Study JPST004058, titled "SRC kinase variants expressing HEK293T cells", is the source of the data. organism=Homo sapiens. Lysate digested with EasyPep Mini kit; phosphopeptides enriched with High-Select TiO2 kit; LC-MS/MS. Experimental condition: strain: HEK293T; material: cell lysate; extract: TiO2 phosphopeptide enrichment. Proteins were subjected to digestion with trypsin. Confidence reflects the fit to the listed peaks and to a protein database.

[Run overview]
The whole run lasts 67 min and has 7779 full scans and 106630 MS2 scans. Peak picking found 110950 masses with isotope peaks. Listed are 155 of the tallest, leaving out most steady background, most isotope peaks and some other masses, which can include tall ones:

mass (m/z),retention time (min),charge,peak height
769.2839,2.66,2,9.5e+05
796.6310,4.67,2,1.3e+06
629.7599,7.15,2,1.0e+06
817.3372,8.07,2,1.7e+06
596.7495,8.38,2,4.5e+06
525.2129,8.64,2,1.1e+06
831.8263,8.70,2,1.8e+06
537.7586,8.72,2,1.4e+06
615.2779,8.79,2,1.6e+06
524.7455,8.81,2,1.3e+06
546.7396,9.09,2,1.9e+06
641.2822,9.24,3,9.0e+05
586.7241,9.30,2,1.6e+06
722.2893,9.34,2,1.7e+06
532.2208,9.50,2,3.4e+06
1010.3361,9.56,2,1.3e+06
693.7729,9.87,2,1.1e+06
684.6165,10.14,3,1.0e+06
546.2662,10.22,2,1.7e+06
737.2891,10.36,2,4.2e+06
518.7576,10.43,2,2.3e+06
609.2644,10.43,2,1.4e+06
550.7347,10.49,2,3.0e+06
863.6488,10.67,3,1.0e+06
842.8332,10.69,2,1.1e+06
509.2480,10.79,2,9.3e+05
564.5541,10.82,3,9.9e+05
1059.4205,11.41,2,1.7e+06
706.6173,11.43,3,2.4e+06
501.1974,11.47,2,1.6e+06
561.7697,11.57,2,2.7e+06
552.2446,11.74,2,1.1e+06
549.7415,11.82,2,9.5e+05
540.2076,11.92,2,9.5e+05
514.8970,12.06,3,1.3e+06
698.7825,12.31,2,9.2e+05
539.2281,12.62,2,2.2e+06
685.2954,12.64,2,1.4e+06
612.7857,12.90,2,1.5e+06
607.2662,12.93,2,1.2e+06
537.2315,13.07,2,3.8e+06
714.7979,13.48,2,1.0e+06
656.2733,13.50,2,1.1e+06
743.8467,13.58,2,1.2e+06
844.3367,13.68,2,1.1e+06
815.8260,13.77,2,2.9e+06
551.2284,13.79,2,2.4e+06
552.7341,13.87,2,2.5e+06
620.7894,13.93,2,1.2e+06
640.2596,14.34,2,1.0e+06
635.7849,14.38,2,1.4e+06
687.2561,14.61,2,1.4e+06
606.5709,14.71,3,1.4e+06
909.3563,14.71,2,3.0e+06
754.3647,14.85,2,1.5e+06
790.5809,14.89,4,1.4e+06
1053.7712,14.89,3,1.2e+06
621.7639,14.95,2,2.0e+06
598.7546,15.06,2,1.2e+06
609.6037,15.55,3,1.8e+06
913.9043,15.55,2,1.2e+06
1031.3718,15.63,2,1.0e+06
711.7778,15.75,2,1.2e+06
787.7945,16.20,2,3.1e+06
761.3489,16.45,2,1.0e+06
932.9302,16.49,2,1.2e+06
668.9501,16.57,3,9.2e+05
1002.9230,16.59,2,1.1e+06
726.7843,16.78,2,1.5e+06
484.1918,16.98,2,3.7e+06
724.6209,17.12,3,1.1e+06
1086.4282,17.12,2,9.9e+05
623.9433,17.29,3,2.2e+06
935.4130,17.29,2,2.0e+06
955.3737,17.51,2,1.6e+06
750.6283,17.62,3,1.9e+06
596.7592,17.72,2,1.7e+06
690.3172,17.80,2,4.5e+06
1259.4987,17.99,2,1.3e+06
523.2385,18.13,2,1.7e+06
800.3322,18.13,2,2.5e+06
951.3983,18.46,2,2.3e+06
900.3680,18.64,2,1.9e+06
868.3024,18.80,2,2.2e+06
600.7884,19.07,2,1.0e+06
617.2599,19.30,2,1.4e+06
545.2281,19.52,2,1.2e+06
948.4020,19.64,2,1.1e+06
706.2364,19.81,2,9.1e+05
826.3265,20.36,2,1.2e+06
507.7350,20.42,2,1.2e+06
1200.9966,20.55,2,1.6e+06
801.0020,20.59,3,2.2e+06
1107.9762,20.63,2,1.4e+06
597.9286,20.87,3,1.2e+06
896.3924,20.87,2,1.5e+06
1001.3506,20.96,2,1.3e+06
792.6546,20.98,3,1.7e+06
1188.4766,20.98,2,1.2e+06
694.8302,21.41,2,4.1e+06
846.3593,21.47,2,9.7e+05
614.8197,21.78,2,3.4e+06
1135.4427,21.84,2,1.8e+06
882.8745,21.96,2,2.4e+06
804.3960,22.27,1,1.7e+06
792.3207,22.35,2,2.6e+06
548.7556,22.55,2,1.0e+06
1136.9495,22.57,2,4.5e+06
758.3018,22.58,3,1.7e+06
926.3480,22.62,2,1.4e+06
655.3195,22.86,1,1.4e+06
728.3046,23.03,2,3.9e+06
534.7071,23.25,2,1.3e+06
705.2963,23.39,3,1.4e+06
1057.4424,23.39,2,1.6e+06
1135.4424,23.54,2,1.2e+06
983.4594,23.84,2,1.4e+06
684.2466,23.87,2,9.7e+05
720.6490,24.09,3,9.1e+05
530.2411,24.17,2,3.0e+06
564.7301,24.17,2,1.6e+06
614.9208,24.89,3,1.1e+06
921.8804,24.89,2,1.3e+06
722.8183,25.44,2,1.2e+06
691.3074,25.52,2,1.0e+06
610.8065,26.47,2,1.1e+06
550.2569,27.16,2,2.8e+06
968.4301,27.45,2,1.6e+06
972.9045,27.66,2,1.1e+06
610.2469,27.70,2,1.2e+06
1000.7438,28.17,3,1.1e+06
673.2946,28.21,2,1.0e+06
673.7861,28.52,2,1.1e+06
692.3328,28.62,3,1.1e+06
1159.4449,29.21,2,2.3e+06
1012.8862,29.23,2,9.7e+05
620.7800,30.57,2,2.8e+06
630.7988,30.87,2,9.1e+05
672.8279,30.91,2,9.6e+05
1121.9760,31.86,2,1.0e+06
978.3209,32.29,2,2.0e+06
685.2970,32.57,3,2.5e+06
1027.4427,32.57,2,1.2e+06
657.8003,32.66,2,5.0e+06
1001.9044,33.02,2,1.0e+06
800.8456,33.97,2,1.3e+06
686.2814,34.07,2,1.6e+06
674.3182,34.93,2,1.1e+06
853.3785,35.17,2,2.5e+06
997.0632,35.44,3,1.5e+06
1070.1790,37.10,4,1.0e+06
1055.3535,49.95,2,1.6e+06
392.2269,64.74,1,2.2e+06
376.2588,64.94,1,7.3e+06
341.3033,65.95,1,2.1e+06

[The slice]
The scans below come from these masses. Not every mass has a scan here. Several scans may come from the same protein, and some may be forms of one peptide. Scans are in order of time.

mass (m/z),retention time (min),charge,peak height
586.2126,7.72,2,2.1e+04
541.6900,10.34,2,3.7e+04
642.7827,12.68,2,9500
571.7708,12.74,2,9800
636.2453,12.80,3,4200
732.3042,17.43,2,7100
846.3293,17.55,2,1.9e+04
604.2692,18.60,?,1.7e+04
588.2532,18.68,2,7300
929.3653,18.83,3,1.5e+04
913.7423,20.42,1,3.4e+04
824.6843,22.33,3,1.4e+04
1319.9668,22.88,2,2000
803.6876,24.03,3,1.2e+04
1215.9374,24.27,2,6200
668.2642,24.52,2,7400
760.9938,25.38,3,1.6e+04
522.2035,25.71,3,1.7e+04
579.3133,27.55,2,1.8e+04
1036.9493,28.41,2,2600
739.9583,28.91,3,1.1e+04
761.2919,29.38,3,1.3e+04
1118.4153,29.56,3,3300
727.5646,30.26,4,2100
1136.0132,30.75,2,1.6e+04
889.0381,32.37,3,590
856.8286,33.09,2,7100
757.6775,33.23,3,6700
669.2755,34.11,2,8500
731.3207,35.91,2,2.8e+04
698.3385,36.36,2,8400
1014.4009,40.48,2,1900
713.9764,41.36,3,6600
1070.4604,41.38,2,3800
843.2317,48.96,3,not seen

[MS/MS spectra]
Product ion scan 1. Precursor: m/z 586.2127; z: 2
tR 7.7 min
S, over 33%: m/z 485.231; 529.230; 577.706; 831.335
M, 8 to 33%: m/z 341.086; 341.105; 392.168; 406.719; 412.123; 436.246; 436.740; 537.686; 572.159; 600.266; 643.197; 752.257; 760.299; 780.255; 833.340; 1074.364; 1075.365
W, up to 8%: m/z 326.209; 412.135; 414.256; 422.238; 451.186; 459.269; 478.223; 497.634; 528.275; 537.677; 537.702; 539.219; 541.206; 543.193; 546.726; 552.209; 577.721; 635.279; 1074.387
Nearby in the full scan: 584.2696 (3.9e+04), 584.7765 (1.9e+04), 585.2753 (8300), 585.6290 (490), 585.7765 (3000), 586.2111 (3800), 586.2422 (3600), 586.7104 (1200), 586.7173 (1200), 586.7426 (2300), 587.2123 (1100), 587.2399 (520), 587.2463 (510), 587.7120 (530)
Identified fragments:
mz,ion
392.168,y3 +C(+57.02)GR
529.230,y4 +H
600.266,y5 +A
760.299,y6 +C(+57.02)
831.335,y7 +A
1074.364,y8 +Y(+79.97)
537.686,y8²⁺
341.086,b2 +PY(+79.97)
412.123,b3 +A
572.159,b4 +C(+57.02)
643.197,b5 +A
780.255,b6 +H
752.257,a6
577.706,precursor-NH3²⁺
1075.365,y8 isotope
Sequences that fit:
* PY(+79.97)AC(+57.02)AHC(+57.02)GR: very high, 99%
Source protein: Zinc finger protein 771 (ZNF771, Q7L3S4)

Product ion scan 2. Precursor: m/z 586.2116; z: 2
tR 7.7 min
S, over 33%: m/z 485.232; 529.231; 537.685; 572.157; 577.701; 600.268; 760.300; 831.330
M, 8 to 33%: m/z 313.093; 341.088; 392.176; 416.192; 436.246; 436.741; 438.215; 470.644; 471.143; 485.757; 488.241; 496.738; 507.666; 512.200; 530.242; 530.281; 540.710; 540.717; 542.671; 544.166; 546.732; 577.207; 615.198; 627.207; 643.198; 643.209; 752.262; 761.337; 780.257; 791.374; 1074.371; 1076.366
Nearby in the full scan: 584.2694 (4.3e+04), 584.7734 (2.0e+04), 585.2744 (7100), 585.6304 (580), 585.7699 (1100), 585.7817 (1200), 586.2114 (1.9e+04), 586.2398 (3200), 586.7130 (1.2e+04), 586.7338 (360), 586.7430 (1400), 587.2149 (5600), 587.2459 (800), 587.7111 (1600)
Same precursor as scan 1 and at about the same time. The peaks in common include that scan's b6, y3, y4, y5, y6, y7, y8 and y8²⁺.
Identified fragments:
mz,ion
392.176,y3 +C(+57.02)GR
529.231,y4 +H
600.268,y5 +A
760.300,y6 +C(+57.02)
831.330,y7 +A
1074.371,y8 +Y(+79.97)
537.685,y8²⁺
341.088,b2 +PY(+79.97)
572.157,b4 +AC(+57.02)
643.198,b5 +A
780.257,b6 +H
470.644,b7²⁺ +C(+57.02)
512.200,y4-NH3
313.093,a2
544.166,a4
615.198,a5
752.262,a6
577.207,precursor-H2O²⁺
577.701,precursor-NH3²⁺
471.143,b7²⁺ isotope
Sequences that fit:
* PY(+79.97)AC(+57.02)AHC(+57.02)GR: very high, 99%
Source protein: Zinc finger protein 771 (ZNF771, Q7L3S4)

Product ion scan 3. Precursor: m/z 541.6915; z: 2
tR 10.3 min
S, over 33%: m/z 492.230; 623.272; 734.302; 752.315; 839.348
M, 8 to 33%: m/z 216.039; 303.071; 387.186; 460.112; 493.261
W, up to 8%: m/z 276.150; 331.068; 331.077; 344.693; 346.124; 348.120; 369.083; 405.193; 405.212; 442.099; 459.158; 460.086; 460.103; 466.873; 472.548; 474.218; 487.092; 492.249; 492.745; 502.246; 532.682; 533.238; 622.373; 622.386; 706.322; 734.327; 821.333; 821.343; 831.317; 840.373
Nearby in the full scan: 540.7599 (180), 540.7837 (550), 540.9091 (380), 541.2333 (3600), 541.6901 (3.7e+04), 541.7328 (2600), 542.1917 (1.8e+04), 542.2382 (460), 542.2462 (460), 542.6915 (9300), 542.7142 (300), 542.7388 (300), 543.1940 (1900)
Identified fragments:
mz,ion
276.150,y2 +EK
405.193,y3 +E
492.230,y4 +S
623.272,y5 +M
752.315,y6 +E
839.348,y7 +S
331.068,b2 +Y(+79.97)S
460.112,b3 +E
387.186,y3-H2O
474.218,y4-H2O
734.302,y6-H2O
821.333,y7-H2O
442.099,b3-H2O
216.039,a1
303.071,a2
532.682,precursor-H2O²⁺
346.124,int. SEE
348.120,int. SEM
Sequences that fit:
* Y(+79.97)SEMSEEK: very high, 99%
Source protein: U2 snRNP-associated SURP motif-containing protein (U2SURP, O15042)

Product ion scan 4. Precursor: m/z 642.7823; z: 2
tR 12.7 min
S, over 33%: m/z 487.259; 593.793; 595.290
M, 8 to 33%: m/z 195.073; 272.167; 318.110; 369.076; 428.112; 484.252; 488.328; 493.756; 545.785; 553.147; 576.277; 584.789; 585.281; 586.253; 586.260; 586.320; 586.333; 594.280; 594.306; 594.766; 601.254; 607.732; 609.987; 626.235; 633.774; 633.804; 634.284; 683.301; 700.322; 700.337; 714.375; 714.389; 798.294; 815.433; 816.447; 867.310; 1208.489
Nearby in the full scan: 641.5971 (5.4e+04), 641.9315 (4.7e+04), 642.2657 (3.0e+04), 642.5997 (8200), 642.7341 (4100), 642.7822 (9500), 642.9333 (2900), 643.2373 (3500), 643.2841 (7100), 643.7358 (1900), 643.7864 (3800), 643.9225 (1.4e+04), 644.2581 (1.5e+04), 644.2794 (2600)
Identified fragments:
mz,ion
272.167,y2 +PR
487.259,y4 +SQ
586.333,y5 +V
714.389,y6 +Q
815.433,y7 +T
369.076,b3 +S(+79.97)NS
798.294,b7
493.756,y9-NH3²⁺
601.254,b6-H3PO4
700.322,b7-H3PO4
867.310,b8-H2O
593.793,precursor-H3PO4²⁺
633.774,precursor-H2O²⁺
Sequences that fit:
* S(+79.97)NSTTQVSQPR: low, 55%
* SNS(+79.97)TTQVSQPR: very low, 35%
* SNST(+79.97)TQVSQPR: very low, 10%
These differ only in where the modification sits.
Source protein: Centrosomal protein of 131 kDa (CEP131, Q9UPN4)

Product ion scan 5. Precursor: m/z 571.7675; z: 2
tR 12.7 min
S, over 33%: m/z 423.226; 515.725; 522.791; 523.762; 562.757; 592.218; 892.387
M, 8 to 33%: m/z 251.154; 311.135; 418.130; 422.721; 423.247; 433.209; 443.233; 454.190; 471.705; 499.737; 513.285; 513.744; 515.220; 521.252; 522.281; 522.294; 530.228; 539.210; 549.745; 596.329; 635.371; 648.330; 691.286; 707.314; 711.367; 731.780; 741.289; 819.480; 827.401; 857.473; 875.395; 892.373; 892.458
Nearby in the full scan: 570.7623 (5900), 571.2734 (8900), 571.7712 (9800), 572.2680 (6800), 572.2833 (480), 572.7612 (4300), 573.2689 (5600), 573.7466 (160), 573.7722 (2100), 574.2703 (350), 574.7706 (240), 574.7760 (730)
Identified fragments:
mz,ion
892.387,y7
515.220,y8²⁺ +H
251.154,b2 +IH
562.757,precursor-H2O²⁺
Sequences that fit:
* IHTTVNSY(+79.97)K: low, 50%
* IHT(+79.97)TVNSYK: low, 40%
* none of these: very low, 10%
These differ only in where the modification sits.
Source protein: Zinc finger protein 724 (ZNF724, A8MTY0)

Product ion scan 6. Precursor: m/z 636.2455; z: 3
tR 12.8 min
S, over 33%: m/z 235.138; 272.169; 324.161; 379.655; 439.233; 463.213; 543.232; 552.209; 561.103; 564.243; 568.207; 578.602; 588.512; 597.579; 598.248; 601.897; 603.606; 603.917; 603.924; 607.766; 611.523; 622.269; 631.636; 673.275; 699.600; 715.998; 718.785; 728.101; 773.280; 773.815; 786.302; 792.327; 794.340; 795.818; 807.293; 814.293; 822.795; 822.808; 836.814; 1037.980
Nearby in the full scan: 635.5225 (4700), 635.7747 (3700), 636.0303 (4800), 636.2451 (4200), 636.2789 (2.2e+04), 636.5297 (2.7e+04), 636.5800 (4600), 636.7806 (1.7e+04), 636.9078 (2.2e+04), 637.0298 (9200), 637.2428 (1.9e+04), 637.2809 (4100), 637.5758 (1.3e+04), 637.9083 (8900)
Identified fragments:
mz,ion
807.293,y7
822.795,y14²⁺
773.815,y14-H3PO4²⁺
814.293,y14-NH3²⁺
Sequences that fit:
* YVTKPNS(+79.97)DDEDDGDEK: low, 50%
* YVT(+79.97)KPNSDDEDDGDEK: very low, 5%
* none of these: low, 45%
These differ only in where the modification sits.
Source protein: Ubiquitin carboxyl-terminal hydrolase 11 (USP11, P51784), if the peptide is right

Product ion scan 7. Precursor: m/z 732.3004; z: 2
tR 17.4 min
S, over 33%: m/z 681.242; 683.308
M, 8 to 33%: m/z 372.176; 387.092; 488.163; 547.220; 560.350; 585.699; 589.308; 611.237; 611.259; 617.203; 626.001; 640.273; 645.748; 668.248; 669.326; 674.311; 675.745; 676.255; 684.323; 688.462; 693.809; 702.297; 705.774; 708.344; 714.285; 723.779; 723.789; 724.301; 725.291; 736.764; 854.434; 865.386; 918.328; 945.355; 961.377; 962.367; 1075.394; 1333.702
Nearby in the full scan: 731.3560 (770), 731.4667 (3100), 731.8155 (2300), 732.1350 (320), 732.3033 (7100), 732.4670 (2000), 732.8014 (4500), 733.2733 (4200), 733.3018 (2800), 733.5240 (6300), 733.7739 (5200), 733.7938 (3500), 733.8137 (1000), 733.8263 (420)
Identified fragments:
mz,ion
589.308,y4
961.377,y6 +Y(+79.97)E
611.237,y8²⁺ +EM
675.745,y9²⁺ +E
372.176,b3 +LEE
1075.394,y7-NH3
683.308,precursor-H3PO4²⁺
723.789,precursor-NH3²⁺
Sequences that fit:
* LEEMY(+79.97)EERER: very high, 99%
Source protein: Kinesin-like protein KIF15 (KIF15, Q9NS87)

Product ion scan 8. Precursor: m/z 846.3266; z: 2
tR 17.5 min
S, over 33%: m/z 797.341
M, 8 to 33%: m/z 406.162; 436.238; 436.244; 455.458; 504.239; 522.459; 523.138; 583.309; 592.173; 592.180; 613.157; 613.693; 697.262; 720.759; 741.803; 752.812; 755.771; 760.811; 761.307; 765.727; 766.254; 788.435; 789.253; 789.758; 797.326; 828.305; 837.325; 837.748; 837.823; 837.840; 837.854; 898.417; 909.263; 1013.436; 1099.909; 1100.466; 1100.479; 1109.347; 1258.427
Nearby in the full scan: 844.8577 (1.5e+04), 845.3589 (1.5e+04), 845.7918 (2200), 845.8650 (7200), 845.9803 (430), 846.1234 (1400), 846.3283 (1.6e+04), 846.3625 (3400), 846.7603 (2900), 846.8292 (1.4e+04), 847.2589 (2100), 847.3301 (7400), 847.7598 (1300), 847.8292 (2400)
Identified fragments:
mz,ion
436.238,y4
583.309,y5 +F
898.417,y8 +DEA
1013.436,y9 +D
1100.479,y10 +S
592.173,b5
909.263,b8 +SDD
1109.347,b10 +EA
720.759,b13-H2O²⁺
797.341,precursor-H3PO4²⁺
837.325,precursor-H2O²⁺
837.823,precursor-NH3²⁺
Sequences that fit:
* THS(+79.97)DASDDEAFTTSK: low, 55%
* T(+79.97)HSDASDDEAFTTSK: very low, 30%
These differ only in where the modification sits.
Source protein: Rho GTPase-activating protein 5 (ARHGAP5, Q13017)

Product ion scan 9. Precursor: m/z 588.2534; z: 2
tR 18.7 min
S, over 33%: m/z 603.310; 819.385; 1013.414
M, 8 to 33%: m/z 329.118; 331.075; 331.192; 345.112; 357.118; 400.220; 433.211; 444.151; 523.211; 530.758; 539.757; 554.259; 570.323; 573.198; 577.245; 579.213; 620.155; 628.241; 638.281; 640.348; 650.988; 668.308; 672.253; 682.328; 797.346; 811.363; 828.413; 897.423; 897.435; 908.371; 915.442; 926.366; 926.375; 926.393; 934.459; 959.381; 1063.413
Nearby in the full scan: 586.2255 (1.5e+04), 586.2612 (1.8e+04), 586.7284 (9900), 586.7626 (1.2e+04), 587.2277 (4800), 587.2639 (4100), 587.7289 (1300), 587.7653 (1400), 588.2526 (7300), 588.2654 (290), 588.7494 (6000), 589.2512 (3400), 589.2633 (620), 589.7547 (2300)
Identified fragments:
mz,ion
433.211,y3 +EER
603.310,y5 +VA
819.385,y7 +SE
357.118,b2 +LY(+79.97)
444.151,b3 +S
573.198,b4 +E
672.253,b5 +V
Sequences that fit:
* LY(+79.97)SEVAEER: very high, 99%
Source protein: Centrosomal protein of 131 kDa (CEP131, Q9UPN4)

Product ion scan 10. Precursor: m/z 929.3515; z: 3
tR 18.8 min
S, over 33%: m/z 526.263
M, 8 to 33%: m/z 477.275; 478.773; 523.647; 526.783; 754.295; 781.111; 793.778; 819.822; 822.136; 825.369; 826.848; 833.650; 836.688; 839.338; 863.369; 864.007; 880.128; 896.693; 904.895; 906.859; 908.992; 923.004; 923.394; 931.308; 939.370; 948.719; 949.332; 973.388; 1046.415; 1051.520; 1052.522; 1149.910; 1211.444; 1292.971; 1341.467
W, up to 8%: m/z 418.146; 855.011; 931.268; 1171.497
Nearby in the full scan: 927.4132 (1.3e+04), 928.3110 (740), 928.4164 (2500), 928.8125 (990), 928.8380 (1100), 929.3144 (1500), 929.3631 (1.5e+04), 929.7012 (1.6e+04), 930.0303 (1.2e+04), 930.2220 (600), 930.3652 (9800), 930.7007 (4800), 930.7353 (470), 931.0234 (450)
Identified fragments:
mz,ion
1046.415,b11
906.859,b19²⁺
973.388,y9-H3PO4
1341.467,y26-NH3²⁺
896.693,precursor-H3PO4³⁺
Sequences that fit:
* SSDVHSSGSSDAHMDASGPSDS(+79.97)DMPSR: very low, 25%
* SSDVHSSGSSDAHMDASGPS(+79.97)DSDMPSR: very low, 15%
* SSDVHSSGSSDAHMDASGPSDSDMPS(+79.97)R: very low, 15%
* none of these: low, 45%
These differ only in where the modification sits.
Source protein: U2 snRNP-associated SURP motif-containing protein (U2SURP, O15042), if the peptide is right

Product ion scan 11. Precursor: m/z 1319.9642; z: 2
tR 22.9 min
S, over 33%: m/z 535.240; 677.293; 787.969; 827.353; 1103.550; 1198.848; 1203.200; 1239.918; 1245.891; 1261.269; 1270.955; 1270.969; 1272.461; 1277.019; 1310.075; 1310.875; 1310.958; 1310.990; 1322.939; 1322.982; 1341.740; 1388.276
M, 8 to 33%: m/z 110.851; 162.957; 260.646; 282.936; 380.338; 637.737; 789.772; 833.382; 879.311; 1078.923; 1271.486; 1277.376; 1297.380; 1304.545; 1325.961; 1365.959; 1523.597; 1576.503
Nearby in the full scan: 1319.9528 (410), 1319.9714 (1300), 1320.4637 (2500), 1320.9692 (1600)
Identified fragments:
mz,ion
535.240,y5
1270.969,precursor-H3PO4²⁺
1310.958,precursor-H2O²⁺
Sequences that fit:
* KETWDTAEEDSGTDS(+79.97)EY(+79.97)DESGK: very low, 15%
* KETWDTAEEDS(+79.97)GTDS(+79.97)EYDESGK: very low, 10%
* KETWDTAEEDS(+79.97)GTDSEY(+79.97)DESGK: very low, 10%
* none of these: moderate, 65%
These differ only in where the modification sits.
Source protein: Ubiquitin carboxyl-terminal hydrolase 47 (USP47, Q96K76), if the peptide is right

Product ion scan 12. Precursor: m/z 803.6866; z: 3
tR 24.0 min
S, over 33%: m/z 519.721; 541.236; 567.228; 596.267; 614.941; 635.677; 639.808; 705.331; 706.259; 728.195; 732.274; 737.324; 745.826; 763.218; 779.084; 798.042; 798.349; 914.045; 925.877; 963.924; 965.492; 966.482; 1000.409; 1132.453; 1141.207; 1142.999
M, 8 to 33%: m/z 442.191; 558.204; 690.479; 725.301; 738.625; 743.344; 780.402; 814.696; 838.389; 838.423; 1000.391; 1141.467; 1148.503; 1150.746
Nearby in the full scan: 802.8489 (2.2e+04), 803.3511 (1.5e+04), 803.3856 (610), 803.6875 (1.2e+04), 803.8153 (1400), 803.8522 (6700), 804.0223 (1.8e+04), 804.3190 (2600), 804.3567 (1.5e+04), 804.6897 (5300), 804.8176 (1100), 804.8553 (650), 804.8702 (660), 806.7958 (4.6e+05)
Identified fragments:
mz,ion
780.402,y6
965.492,y9 +GAG
639.808,y12²⁺ +PES
705.331,y13²⁺ +M
1000.409,b7
1132.453,y19-NH3²⁺
725.301,b5-NH3
Sequences that fit:
* KIY(+79.97)QEEEMPESGAGSEFNRK: low, 60%
* none of these: low, 40%
Source protein: General transcription factor IIF subunit 1 (GTF2F1, P35269), if the peptide is right

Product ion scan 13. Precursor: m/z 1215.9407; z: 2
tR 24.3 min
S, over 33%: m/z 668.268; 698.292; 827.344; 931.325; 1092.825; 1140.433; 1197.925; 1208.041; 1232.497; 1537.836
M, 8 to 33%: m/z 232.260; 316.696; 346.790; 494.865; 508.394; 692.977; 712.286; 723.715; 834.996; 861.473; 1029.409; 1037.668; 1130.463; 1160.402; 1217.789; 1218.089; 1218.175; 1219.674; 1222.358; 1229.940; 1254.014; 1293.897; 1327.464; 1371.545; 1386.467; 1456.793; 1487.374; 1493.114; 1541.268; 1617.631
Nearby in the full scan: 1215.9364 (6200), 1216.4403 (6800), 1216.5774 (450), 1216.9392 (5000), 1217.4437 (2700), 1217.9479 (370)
Identified fragments:
mz,ion
698.292,y6
827.344,y7 +E
1029.409,y9 +DS
1130.463,y10 +T
1371.545,y13-H3PO4
Sequences that fit:
* ETWDTAEEDS(+79.97)GTDSEYDESGK: low, 55%
* ETWDT(+79.97)AEEDSGTDSEYDESGK: very low, 15%
* ET(+79.97)WDTAEEDSGTDSEYDESGK: very low, 15%
* ETWDTAEEDSGT(+79.97)DSEYDESGK: very low, 5%
These differ only in where the modification sits.
Source protein: Ubiquitin carboxyl-terminal hydrolase 47 (USP47, Q96K76)

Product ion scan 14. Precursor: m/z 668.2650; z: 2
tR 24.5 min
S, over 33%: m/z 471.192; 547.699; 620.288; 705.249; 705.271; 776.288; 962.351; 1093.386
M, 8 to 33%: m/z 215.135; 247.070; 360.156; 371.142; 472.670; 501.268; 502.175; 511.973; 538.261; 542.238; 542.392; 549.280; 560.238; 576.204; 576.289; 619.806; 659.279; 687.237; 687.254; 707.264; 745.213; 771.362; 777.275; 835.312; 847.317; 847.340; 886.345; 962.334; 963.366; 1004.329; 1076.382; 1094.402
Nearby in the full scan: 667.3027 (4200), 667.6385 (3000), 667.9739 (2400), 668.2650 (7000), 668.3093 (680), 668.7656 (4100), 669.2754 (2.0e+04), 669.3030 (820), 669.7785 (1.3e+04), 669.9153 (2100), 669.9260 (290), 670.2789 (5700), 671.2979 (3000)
Identified fragments:
mz,ion
576.204,y4
705.249,y5 +E
776.288,y6 +A
847.317,y7 +A
962.351,y8 +D
1093.386,y9 +M
560.238,b5
687.237,y5-H2O
472.670,y8-H2O²⁺
471.192,b4-H2O
215.135,a2
360.156,int. IMD
Sequences that fit:
* EIMDAAEDY(+79.97)AK: very high, 99%
Source protein: Aspartate--tRNA ligase, cytoplasmic (DARS1, P14868)

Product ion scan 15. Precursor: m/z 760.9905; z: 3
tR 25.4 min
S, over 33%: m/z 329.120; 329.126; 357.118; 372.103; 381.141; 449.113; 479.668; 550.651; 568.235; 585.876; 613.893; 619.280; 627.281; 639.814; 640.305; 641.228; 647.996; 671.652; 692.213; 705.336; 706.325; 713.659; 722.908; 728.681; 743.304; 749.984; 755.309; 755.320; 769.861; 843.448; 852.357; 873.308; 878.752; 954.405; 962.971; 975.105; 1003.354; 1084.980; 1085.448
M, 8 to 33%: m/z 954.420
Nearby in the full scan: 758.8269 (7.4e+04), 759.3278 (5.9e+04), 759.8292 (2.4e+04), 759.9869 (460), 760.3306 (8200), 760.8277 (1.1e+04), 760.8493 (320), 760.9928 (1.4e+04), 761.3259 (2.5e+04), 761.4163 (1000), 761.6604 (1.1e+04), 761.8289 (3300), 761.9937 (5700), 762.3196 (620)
Identified fragments:
mz,ion
639.814,y12²⁺
705.336,y13²⁺ +M
769.861,y14²⁺ +E
357.118,b2 +IY(+79.97)
1003.354,b7
954.405,y17-NH3²⁺
329.126,a2
755.309,precursor-NH3³⁺
Sequences that fit:
* IY(+79.97)QEEEMPESGAGSEFNRK: low, 60%
* none of these: low, 40%
Source protein: General transcription factor IIF subunit 1 (GTF2F1, P35269), if the peptide is right

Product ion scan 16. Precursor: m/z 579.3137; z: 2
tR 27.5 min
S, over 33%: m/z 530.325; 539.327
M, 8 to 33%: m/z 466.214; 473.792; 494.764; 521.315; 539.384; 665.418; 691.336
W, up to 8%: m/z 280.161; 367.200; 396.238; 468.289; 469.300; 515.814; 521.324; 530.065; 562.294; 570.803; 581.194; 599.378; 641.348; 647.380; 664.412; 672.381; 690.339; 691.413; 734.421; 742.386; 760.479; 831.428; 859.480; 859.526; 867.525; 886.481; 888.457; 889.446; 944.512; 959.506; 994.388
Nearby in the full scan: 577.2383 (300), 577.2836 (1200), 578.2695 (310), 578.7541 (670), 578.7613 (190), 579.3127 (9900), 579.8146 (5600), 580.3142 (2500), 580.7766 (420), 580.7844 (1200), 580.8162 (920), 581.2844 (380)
Identified fragments:
mz,ion
468.289,y4
664.412,y6 +PV
831.428,y7 +S(+79.97)
944.512,y8 +L
690.339,b6
647.380,y6-NH3
396.238,b4-H3PO4
530.325,precursor-H3PO4²⁺
570.803,precursor-NH3²⁺
Sequences that fit:
* GRLS(+79.97)PVPVPR: high, 90%
Source protein: RNA-binding protein Raly (RALY, Q9UKM9)

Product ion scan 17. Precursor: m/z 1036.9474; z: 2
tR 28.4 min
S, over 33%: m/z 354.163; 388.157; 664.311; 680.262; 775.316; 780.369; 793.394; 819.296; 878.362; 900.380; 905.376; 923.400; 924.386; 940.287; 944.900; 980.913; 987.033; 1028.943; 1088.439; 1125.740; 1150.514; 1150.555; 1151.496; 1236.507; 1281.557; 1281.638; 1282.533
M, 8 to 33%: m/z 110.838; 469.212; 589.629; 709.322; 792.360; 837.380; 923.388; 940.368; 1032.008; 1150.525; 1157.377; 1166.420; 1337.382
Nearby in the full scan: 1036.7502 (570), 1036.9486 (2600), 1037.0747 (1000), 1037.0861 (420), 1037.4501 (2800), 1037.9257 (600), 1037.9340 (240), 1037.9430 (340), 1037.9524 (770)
Identified fragments:
mz,ion
709.322,y6
780.369,y7 +A
837.380,y8 +G
1150.514,y11 +PES
1281.557,y12 +M
923.388,b7
1236.507,b10 +PES
775.316,b6-NH3
905.376,b7-H2O
Sequences that fit:
* IYQEEEMPESGAGSEFNR: high, 90%
Source protein: General transcription factor IIF subunit 1 (GTF2F1, P35269)

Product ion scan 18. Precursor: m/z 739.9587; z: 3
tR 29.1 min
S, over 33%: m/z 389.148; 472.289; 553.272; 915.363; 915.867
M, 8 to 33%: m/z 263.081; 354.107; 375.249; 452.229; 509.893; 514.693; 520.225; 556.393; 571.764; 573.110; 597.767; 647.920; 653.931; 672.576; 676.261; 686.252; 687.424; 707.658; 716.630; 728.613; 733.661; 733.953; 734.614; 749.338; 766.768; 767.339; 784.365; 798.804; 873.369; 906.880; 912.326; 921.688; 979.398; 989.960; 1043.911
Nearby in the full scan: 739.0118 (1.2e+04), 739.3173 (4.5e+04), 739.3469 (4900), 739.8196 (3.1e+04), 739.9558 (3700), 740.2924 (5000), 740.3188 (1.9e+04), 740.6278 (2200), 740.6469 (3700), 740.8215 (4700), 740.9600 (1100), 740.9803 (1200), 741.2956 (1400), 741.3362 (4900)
Identified fragments:
mz,ion
452.229,y4
553.272,y5 +T
915.363,y15²⁺
979.398,y16²⁺ +Q
1043.911,y17²⁺ +E
389.148,b3 +MEQ
912.326,b15²⁺
733.953,precursor-H2O³⁺
915.867,y15²⁺ isotope
Sequences that fit:
* MEQPFYHDDSY(+79.97)TATGYGR: low, 60%
* MEQPFY(+79.97)HDDSYTATGYGR: very low, 20%
* none of these: very low, 20%
These differ only in where the modification sits.
Source protein: Transcription factor JunB (JUNB, P17275), if the peptide is right

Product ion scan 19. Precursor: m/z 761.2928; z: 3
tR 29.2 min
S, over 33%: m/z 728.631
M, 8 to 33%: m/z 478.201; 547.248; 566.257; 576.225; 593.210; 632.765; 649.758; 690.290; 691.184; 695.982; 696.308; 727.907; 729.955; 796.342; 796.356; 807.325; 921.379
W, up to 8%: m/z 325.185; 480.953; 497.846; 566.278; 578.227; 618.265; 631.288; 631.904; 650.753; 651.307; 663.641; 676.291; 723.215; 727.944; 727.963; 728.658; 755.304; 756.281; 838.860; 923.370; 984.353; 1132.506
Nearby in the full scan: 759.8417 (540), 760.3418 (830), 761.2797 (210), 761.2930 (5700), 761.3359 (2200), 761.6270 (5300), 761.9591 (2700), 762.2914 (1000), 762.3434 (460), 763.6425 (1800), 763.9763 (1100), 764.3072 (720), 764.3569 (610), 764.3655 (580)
Identified fragments:
mz,ion
547.248,y4
676.291,y5 +E
807.325,y6 +M
921.379,y7 +N
566.257,y9²⁺ +PI
649.758,y10²⁺ +S(+79.97)
796.342,y13²⁺ +PPV
691.184,b5
984.353,b8 +PPV
690.290,y11-H2O²⁺
593.210,b5-H3PO4
728.631,precursor-H3PO4³⁺
325.185,int. PIN
Sequences that fit:
* S(+79.97)RDAT(+79.97)PPVS(+79.97)PINMEDQER: high, 85%
* none of these: very low, 15%
Source protein: Transcription factor JunB (JUNB, P17275)

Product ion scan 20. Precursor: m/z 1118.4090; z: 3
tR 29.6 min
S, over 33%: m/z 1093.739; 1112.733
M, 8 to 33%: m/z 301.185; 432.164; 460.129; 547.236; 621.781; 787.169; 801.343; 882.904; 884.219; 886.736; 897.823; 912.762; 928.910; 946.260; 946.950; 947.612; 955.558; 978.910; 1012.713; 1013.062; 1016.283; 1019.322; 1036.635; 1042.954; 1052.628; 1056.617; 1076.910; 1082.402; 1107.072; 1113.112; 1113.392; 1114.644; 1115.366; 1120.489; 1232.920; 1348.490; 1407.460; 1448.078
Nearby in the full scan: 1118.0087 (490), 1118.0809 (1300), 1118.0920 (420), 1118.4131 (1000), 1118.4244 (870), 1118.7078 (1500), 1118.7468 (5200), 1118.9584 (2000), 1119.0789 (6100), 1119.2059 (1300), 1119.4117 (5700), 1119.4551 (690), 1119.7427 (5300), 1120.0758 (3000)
Identified fragments: no assignments
Sequences that fit: unidentified

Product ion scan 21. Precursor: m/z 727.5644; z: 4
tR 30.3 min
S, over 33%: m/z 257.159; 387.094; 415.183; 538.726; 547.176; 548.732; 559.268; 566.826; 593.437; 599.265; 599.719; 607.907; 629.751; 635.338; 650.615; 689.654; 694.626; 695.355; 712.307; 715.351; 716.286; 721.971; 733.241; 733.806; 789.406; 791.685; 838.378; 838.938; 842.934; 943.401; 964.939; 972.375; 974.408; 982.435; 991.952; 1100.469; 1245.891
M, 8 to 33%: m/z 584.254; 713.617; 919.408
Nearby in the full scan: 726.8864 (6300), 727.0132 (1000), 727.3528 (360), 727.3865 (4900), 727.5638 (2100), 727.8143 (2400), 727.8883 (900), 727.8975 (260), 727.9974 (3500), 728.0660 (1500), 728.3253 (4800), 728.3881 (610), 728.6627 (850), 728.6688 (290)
Identified fragments:
mz,ion
838.378,y14²⁺
716.286,b6
415.183,b7²⁺ +L
943.401,b8 +N
974.408,y16-NH3²⁺
Sequences that fit:
* NKQDDDLNC(+57.02)EPLS(+79.97)PHNIT(+79.97)PEPVSK: very low, 35%
* NKQDDDLNC(+57.02)EPLSPHNIT(+79.97)PEPVS(+79.97)K: very low, 20%
* NKQDDDLNC(+57.02)EPLS(+79.97)PHNITPEPVS(+79.97)K: very low, 5%
* none of these: low, 40%
These differ only in where the modification sits.
Source protein: Activating transcription factor 7-interacting protein 1 (ATF7IP, Q6VMQ6), if the peptide is right

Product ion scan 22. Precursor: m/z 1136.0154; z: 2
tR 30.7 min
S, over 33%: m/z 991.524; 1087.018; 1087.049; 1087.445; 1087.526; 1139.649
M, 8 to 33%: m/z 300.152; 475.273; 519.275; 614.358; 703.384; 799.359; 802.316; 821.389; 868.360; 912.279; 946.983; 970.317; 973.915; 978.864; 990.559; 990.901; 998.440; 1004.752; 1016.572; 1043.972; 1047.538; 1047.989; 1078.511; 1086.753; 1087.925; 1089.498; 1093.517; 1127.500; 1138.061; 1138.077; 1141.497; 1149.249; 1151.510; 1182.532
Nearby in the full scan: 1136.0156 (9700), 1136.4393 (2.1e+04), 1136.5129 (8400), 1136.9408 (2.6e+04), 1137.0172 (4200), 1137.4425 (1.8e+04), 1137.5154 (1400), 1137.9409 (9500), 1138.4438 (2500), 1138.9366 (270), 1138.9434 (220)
Identified fragments:
mz,ion
475.273,y4
703.384,y6 +LD
998.440,y8 +QS(+79.97)
1182.532,y10 +PS
1089.498,b12
991.524,b12-H3PO4
1087.018,precursor-H3PO4²⁺
1127.500,precursor-NH3²⁺
1087.526,precursor-H3PO4²⁺ isotope
Sequences that fit:
* S(+79.97)PSGGAAGPLLTPSQS(+79.97)LDGSRR: very low, 15%
* SPSGGAAGPLLT(+79.97)PSQS(+79.97)LDGSRR: very low, 15%
* S(+79.97)PSGGAAGPLLTPS(+79.97)QSLDGSRR: very low, 10%
* SPSGGAAGPLLT(+79.97)PS(+79.97)QSLDGSRR: very low, 10%
* none of these: low, 50%
These differ only in where the modification sits.
Source protein: BTB/POZ domain-containing protein KCTD12 (KCTD12, Q96CX2), if the peptide is right

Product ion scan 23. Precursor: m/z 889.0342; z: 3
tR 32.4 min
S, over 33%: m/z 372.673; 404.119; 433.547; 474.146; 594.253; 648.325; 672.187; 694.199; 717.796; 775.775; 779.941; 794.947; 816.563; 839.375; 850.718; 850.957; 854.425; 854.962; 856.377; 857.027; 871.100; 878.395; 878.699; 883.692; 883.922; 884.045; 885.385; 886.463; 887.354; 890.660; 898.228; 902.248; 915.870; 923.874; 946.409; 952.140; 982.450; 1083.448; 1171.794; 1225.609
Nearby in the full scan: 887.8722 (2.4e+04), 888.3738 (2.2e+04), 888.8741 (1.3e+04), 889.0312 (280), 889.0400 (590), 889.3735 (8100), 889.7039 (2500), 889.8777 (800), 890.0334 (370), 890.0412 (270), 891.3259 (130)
Identified fragments:
mz,ion
474.146,b4
856.377,precursor-H3PO4³⁺
Sequences that fit:
* QDDDLNC(+57.02)EPLS(+79.97)PHNIT(+79.97)PEPVSK: low, 50%
* QDDDLNC(+57.02)EPLSPHNIT(+79.97)PEPVS(+79.97)K: very low, 10%
* none of these: low, 40%
These differ only in where the modification sits.
Source protein: Activating transcription factor 7-interacting protein 1 (ATF7IP, Q6VMQ6), if the peptide is right

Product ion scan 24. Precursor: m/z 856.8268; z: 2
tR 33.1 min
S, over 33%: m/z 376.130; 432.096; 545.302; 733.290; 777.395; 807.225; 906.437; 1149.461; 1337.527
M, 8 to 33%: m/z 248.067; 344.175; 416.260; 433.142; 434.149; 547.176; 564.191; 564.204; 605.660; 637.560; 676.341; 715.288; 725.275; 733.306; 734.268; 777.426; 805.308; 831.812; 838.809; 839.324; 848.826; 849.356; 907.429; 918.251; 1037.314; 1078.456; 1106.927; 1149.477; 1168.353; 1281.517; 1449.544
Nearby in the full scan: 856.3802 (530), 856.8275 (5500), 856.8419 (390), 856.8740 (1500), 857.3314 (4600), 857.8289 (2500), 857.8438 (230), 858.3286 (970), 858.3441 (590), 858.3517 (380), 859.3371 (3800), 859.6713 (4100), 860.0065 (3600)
Identified fragments:
mz,ion
416.260,y3 +QLR
545.302,y4 +E
676.341,y5 +M
777.395,y6 +T
906.437,y7 +E
1149.461,y8 +Y(+79.97)
1337.527,y10 +GM
733.290,y11²⁺ +Q
248.067,b2 +SC(+57.02)
376.130,b3 +Q
433.142,b4 +G
564.191,b5 +M
807.225,b6 +Y(+79.97)
1037.314,b8 +ET
1168.353,b9 +M
918.251,b7-H2O
432.096,int. GMY(+79.97)
Sequences that fit:
* SC(+57.02)QGMY(+79.97)ETMEQLR: very high, 99%
Source protein: TBC1 domain family member 10B (TBC1D10B, Q4KMP7)

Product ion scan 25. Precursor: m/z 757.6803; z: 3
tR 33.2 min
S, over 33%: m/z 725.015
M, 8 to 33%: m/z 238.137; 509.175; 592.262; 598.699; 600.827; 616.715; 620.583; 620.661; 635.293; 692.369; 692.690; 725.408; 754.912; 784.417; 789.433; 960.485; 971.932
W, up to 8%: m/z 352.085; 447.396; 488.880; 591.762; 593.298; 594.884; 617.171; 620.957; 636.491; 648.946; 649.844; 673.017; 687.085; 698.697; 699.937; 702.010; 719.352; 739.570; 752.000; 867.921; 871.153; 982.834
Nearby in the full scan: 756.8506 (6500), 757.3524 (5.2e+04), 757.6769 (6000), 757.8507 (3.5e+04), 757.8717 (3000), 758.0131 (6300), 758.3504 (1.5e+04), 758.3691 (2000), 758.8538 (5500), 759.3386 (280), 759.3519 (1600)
Identified fragments:
mz,ion
238.137,y4²⁺
591.762,y10²⁺
867.921,y16²⁺
960.485,y19²⁺ +GGA
352.085,b3 +S(+79.97)PS
593.298,y11-H3PO4²⁺
649.844,y12-H3PO4²⁺
754.912,y14-H3PO4²⁺
725.015,precursor-H3PO4³⁺
752.000,precursor-NH3³⁺
592.262,y10²⁺ isotope
Sequences that fit:
* S(+79.97)PSGGAAGPLLTPSQS(+79.97)LDGSRR: very low, 30%
* S(+79.97)PSGGAAGPLLTPS(+79.97)QSLDGSRR: very low, 25%
* S(+79.97)PSGGAAGPLLTPSQSLDGS(+79.97)RR: very low, 15%
* S(+79.97)PSGGAAGPLLT(+79.97)PSQSLDGSRR: very low, 5%
* none of these: very low, 25%
These differ only in where the modification sits.
Source protein: BTB/POZ domain-containing protein KCTD12 (KCTD12, Q96CX2), if the peptide is right

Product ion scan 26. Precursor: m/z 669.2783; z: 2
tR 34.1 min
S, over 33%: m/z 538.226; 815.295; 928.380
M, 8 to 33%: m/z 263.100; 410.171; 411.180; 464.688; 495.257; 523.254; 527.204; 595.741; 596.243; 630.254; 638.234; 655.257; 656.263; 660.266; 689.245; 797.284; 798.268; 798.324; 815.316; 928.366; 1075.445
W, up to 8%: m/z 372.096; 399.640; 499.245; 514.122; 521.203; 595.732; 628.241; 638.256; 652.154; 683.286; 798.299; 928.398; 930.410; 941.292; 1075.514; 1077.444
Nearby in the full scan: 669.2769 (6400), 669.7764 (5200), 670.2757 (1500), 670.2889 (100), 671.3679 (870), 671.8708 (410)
Identified fragments:
mz,ion
527.204,y3 +Y(+79.97)HK
655.257,y4 +Q
815.295,y5 +C(+57.02)
928.380,y6 +L
464.688,y6²⁺
1075.445,y7 +F
538.226,y7²⁺
595.741,y8²⁺ +D
263.100,b2 +FD
410.171,b3 +F
523.254,b4 +L
683.286,b5 +C(+57.02)
638.234,y4-NH3
798.268,y5-NH3
399.640,y5-NH3²⁺
495.257,a4
660.266,precursor-H2O²⁺
372.096,int. QY(+79.97)
596.243,y8²⁺ isotope
Sequences that fit:
* FDFLC(+57.02)QY(+79.97)HK: very high, 99%
Source protein: Obg-like ATPase 1 (OLA1, Q9NTK5)

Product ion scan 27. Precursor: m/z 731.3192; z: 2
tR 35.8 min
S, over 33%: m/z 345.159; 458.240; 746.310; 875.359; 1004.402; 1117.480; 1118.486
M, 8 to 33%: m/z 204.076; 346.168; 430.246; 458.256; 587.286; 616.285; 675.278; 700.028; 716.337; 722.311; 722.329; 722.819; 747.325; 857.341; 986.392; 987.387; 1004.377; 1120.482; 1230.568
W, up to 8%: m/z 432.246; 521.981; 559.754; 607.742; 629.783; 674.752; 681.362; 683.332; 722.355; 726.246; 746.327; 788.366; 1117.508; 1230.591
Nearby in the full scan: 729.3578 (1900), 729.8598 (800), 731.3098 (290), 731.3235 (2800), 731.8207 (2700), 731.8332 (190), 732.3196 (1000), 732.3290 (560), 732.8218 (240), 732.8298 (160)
Identified fragments:
mz,ion
432.246,y4
675.278,y5 +Y(+79.97)
746.310,y6 +A
875.359,y7 +E
1004.402,y8 +E
1117.480,y9 +I
1230.568,y10 +L
345.159,b3 +C(+57.02)AL
458.240,b4 +I
587.286,b5 +E
716.337,b6 +E
857.341,y7-H2O
986.392,y8-H2O
987.387,y8-NH3
204.076,a2
430.246,a4
722.311,precursor-H2O²⁺
722.819,precursor-NH3²⁺
1118.486,y9 isotope
Sequences that fit:
* C(+57.02)ALIEEAY(+79.97)GLDK: very high, 99%
Source protein: Importin subunit alpha-5 (KPNA1, P52294) (or a close relative)

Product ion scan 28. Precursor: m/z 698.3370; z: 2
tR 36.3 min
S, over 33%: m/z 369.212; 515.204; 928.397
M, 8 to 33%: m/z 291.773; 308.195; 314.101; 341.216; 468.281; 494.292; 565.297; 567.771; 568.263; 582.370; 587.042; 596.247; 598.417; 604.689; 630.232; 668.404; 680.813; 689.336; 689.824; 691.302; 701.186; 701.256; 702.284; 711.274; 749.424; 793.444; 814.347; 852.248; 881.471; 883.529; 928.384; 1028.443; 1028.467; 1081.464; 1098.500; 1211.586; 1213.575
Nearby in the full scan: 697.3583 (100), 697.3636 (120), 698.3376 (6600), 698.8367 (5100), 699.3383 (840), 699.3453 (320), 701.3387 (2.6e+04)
Identified fragments:
mz,ion
515.204,y3 +PY(+79.97)R
630.232,y4 +D
701.256,y5 +A
814.347,y6 +L
928.397,y7 +N
1098.500,y9 +AV
1211.586,y10 +L
369.212,b4
468.281,b5 +V
881.471,b9
1081.464,y9-NH3
565.297,b6-NH3
749.424,b8-NH3
341.216,a4
689.336,precursor-H2O²⁺
689.824,precursor-NH3²⁺
Sequences that fit:
* PSLAVNLADPY(+79.97)R: very high, 99%
Source protein: Transcription factor JunB (JUNB, P17275)

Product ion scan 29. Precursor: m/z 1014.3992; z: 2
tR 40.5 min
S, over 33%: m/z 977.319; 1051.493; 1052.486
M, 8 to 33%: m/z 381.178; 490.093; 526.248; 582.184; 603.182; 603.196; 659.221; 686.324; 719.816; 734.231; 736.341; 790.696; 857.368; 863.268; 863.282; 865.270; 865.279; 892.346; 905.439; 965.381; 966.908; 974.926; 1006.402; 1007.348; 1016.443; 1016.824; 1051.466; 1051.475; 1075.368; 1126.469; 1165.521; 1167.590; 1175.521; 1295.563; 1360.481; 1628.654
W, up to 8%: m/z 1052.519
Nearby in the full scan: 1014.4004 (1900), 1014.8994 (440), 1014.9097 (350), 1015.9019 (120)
Identified fragments:
mz,ion
857.368,y7
1051.493,y9 +PP
526.248,y9²⁺
1165.521,y10 +N
892.346,y14²⁺
603.182,b4
734.231,b5 +M
863.268,b6 +E
977.319,b7 +N
381.178,int. PPAD
Sequences that fit:
* MLY(+79.97)DMENPPADEYFGR: high, 90%
Source protein: Lipoma-preferred partner (LPP, Q93052)

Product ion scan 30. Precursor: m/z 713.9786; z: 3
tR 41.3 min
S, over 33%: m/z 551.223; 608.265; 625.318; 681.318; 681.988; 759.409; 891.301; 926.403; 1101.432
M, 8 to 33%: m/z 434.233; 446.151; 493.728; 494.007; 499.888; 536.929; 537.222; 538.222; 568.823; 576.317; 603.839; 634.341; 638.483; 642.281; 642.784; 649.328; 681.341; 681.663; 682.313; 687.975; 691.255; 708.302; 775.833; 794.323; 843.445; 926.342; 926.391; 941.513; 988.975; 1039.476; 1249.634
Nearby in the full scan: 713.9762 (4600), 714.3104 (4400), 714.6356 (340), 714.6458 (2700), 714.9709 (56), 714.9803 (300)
Identified fragments:
mz,ion
434.233,y3 +TWK
759.409,y6 +PVE
926.403,y7 +S(+79.97)
1039.476,y8 +L
1249.634,y10 +PL
625.318,y10²⁺
891.301,b7
446.151,b7²⁺
1101.432,b9 +PL
551.223,b9²⁺
691.255,b11²⁺ +LS(+79.97)
941.513,y8-H3PO4
576.317,y10-H3PO4²⁺
642.281,b11-H3PO4²⁺
681.318,precursor-H3PO4³⁺
708.302,precursor-NH3³⁺
642.784,b11-H3PO4²⁺ isotope
Sequences that fit:
* HRGS(+79.97)EEDPLLS(+79.97)PVETWK: high, 90%
Source protein: Rho GTPase-activating protein 5 (ARHGAP5, Q13017)

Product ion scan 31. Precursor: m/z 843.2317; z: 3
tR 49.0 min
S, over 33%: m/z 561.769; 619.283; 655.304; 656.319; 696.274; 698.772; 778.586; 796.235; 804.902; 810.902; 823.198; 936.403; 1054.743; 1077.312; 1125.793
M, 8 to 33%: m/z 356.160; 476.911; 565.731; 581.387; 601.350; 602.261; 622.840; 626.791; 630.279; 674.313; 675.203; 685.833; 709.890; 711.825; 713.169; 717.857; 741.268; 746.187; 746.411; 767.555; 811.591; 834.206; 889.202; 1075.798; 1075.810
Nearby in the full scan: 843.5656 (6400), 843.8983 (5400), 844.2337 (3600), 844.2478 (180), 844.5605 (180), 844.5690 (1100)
Identified fragments: no assignments
Sequences that fit: not identified

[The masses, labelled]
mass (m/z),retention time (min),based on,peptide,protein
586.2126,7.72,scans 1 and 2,PY(+79.97)AC(+57.02)AHC(+57.02)GR,ZNF771
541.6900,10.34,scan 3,Y(+79.97)SEMSEEK,U2SURP
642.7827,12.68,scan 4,S(+79.97)NSTTQVSQPR (site uncertain),CEP131
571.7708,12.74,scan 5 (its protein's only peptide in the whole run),IHTTVNSY(+79.97)K (site uncertain),ZNF724 (rests on one peptide)
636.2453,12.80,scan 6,YVTKPNS(+79.97)DDEDDGDEK (uncertain),"USP11, if the peptide is right"
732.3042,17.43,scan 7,LEEMY(+79.97)EERER,KIF15
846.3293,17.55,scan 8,THS(+79.97)DASDDEAFTTSK (site uncertain),ARHGAP5
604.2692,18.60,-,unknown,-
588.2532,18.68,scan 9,LY(+79.97)SEVAEER,CEP131
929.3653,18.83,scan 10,SSDVHSSGSSDAHMDASGPSDS(+79.97)DMPSR (only a guess),"U2SURP, if the peptide is right"
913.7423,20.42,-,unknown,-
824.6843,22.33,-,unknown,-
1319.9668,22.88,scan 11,KETWDTAEEDSGTDS(+79.97)EY(+79.97)DESGK (only a guess),"USP47, if the peptide is right"
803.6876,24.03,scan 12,KIY(+79.97)QEEEMPESGAGSEFNRK (uncertain),"GTF2F1, if the peptide is right"
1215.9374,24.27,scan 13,ETWDTAEEDS(+79.97)GTDSEYDESGK (site uncertain),USP47
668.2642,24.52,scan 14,EIMDAAEDY(+79.97)AK,DARS1
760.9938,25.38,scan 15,IY(+79.97)QEEEMPESGAGSEFNRK (uncertain),"GTF2F1, if the peptide is right"
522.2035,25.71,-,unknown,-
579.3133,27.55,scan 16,GRLS(+79.97)PVPVPR,RALY
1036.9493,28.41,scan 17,IYQEEEMPESGAGSEFNR,GTF2F1
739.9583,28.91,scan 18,MEQPFYHDDSY(+79.97)TATGYGR (uncertain),"JUNB, if the peptide is right"
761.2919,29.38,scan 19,S(+79.97)RDAT(+79.97)PPVS(+79.97)PINMEDQER,JUNB
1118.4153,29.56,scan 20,unknown,-
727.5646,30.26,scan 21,NKQDDDLNC(+57.02)EPLS(+79.97)PHNIT(+79.97)PEPVSK (only a guess),"ATF7IP, if the peptide is right"
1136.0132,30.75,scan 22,S(+79.97)PSGGAAGPLLTPSQS(+79.97)LDGSRR (only a guess),"KCTD12, if the peptide is right"
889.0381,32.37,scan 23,QDDDLNC(+57.02)EPLS(+79.97)PHNIT(+79.97)PEPVSK (only a guess),"ATF7IP, if the peptide is right"
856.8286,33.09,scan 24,SC(+57.02)QGMY(+79.97)ETMEQLR,TBC1D10B
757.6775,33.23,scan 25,S(+79.97)PSGGAAGPLLTPSQS(+79.97)LDGSRR (only a guess),"KCTD12, if the peptide is right"
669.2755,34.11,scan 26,FDFLC(+57.02)QY(+79.97)HK,OLA1
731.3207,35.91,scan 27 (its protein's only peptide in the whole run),C(+57.02)ALIEEAY(+79.97)GLDK,KPNA1 (or a close relative) (rests on one peptide)
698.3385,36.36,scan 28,PSLAVNLADPY(+79.97)R,JUNB
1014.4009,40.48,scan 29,MLY(+79.97)DMENPPADEYFGR,LPP
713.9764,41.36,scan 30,HRGS(+79.97)EEDPLLS(+79.97)PVETWK,ARHGAP5
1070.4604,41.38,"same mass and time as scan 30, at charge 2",HRGS(+79.97)EEDPLLS(+79.97)PVETWK,ARHGAP5
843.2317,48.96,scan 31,unknown,-

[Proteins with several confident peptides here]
- Scans 4 and 9: 2 peptides of Centrosomal protein of 131 kDa (CEP131, Q9UPN4). These scans cover residues 76-86 and 796-804 of its 1083 residues.
- Scans 8 and 30: 2 peptides of Rho GTPase-activating protein 5 (ARHGAP5, Q13017). These scans cover residues 1171-1185 and 1192-1208 of its 1502 residues.
- Scans 19 and 28: 2 peptides of Transcription factor JunB (JUNB, P17275). These scans cover residues 37-48 and 251-268 of its 347 residues. Scan 18 may belong here too.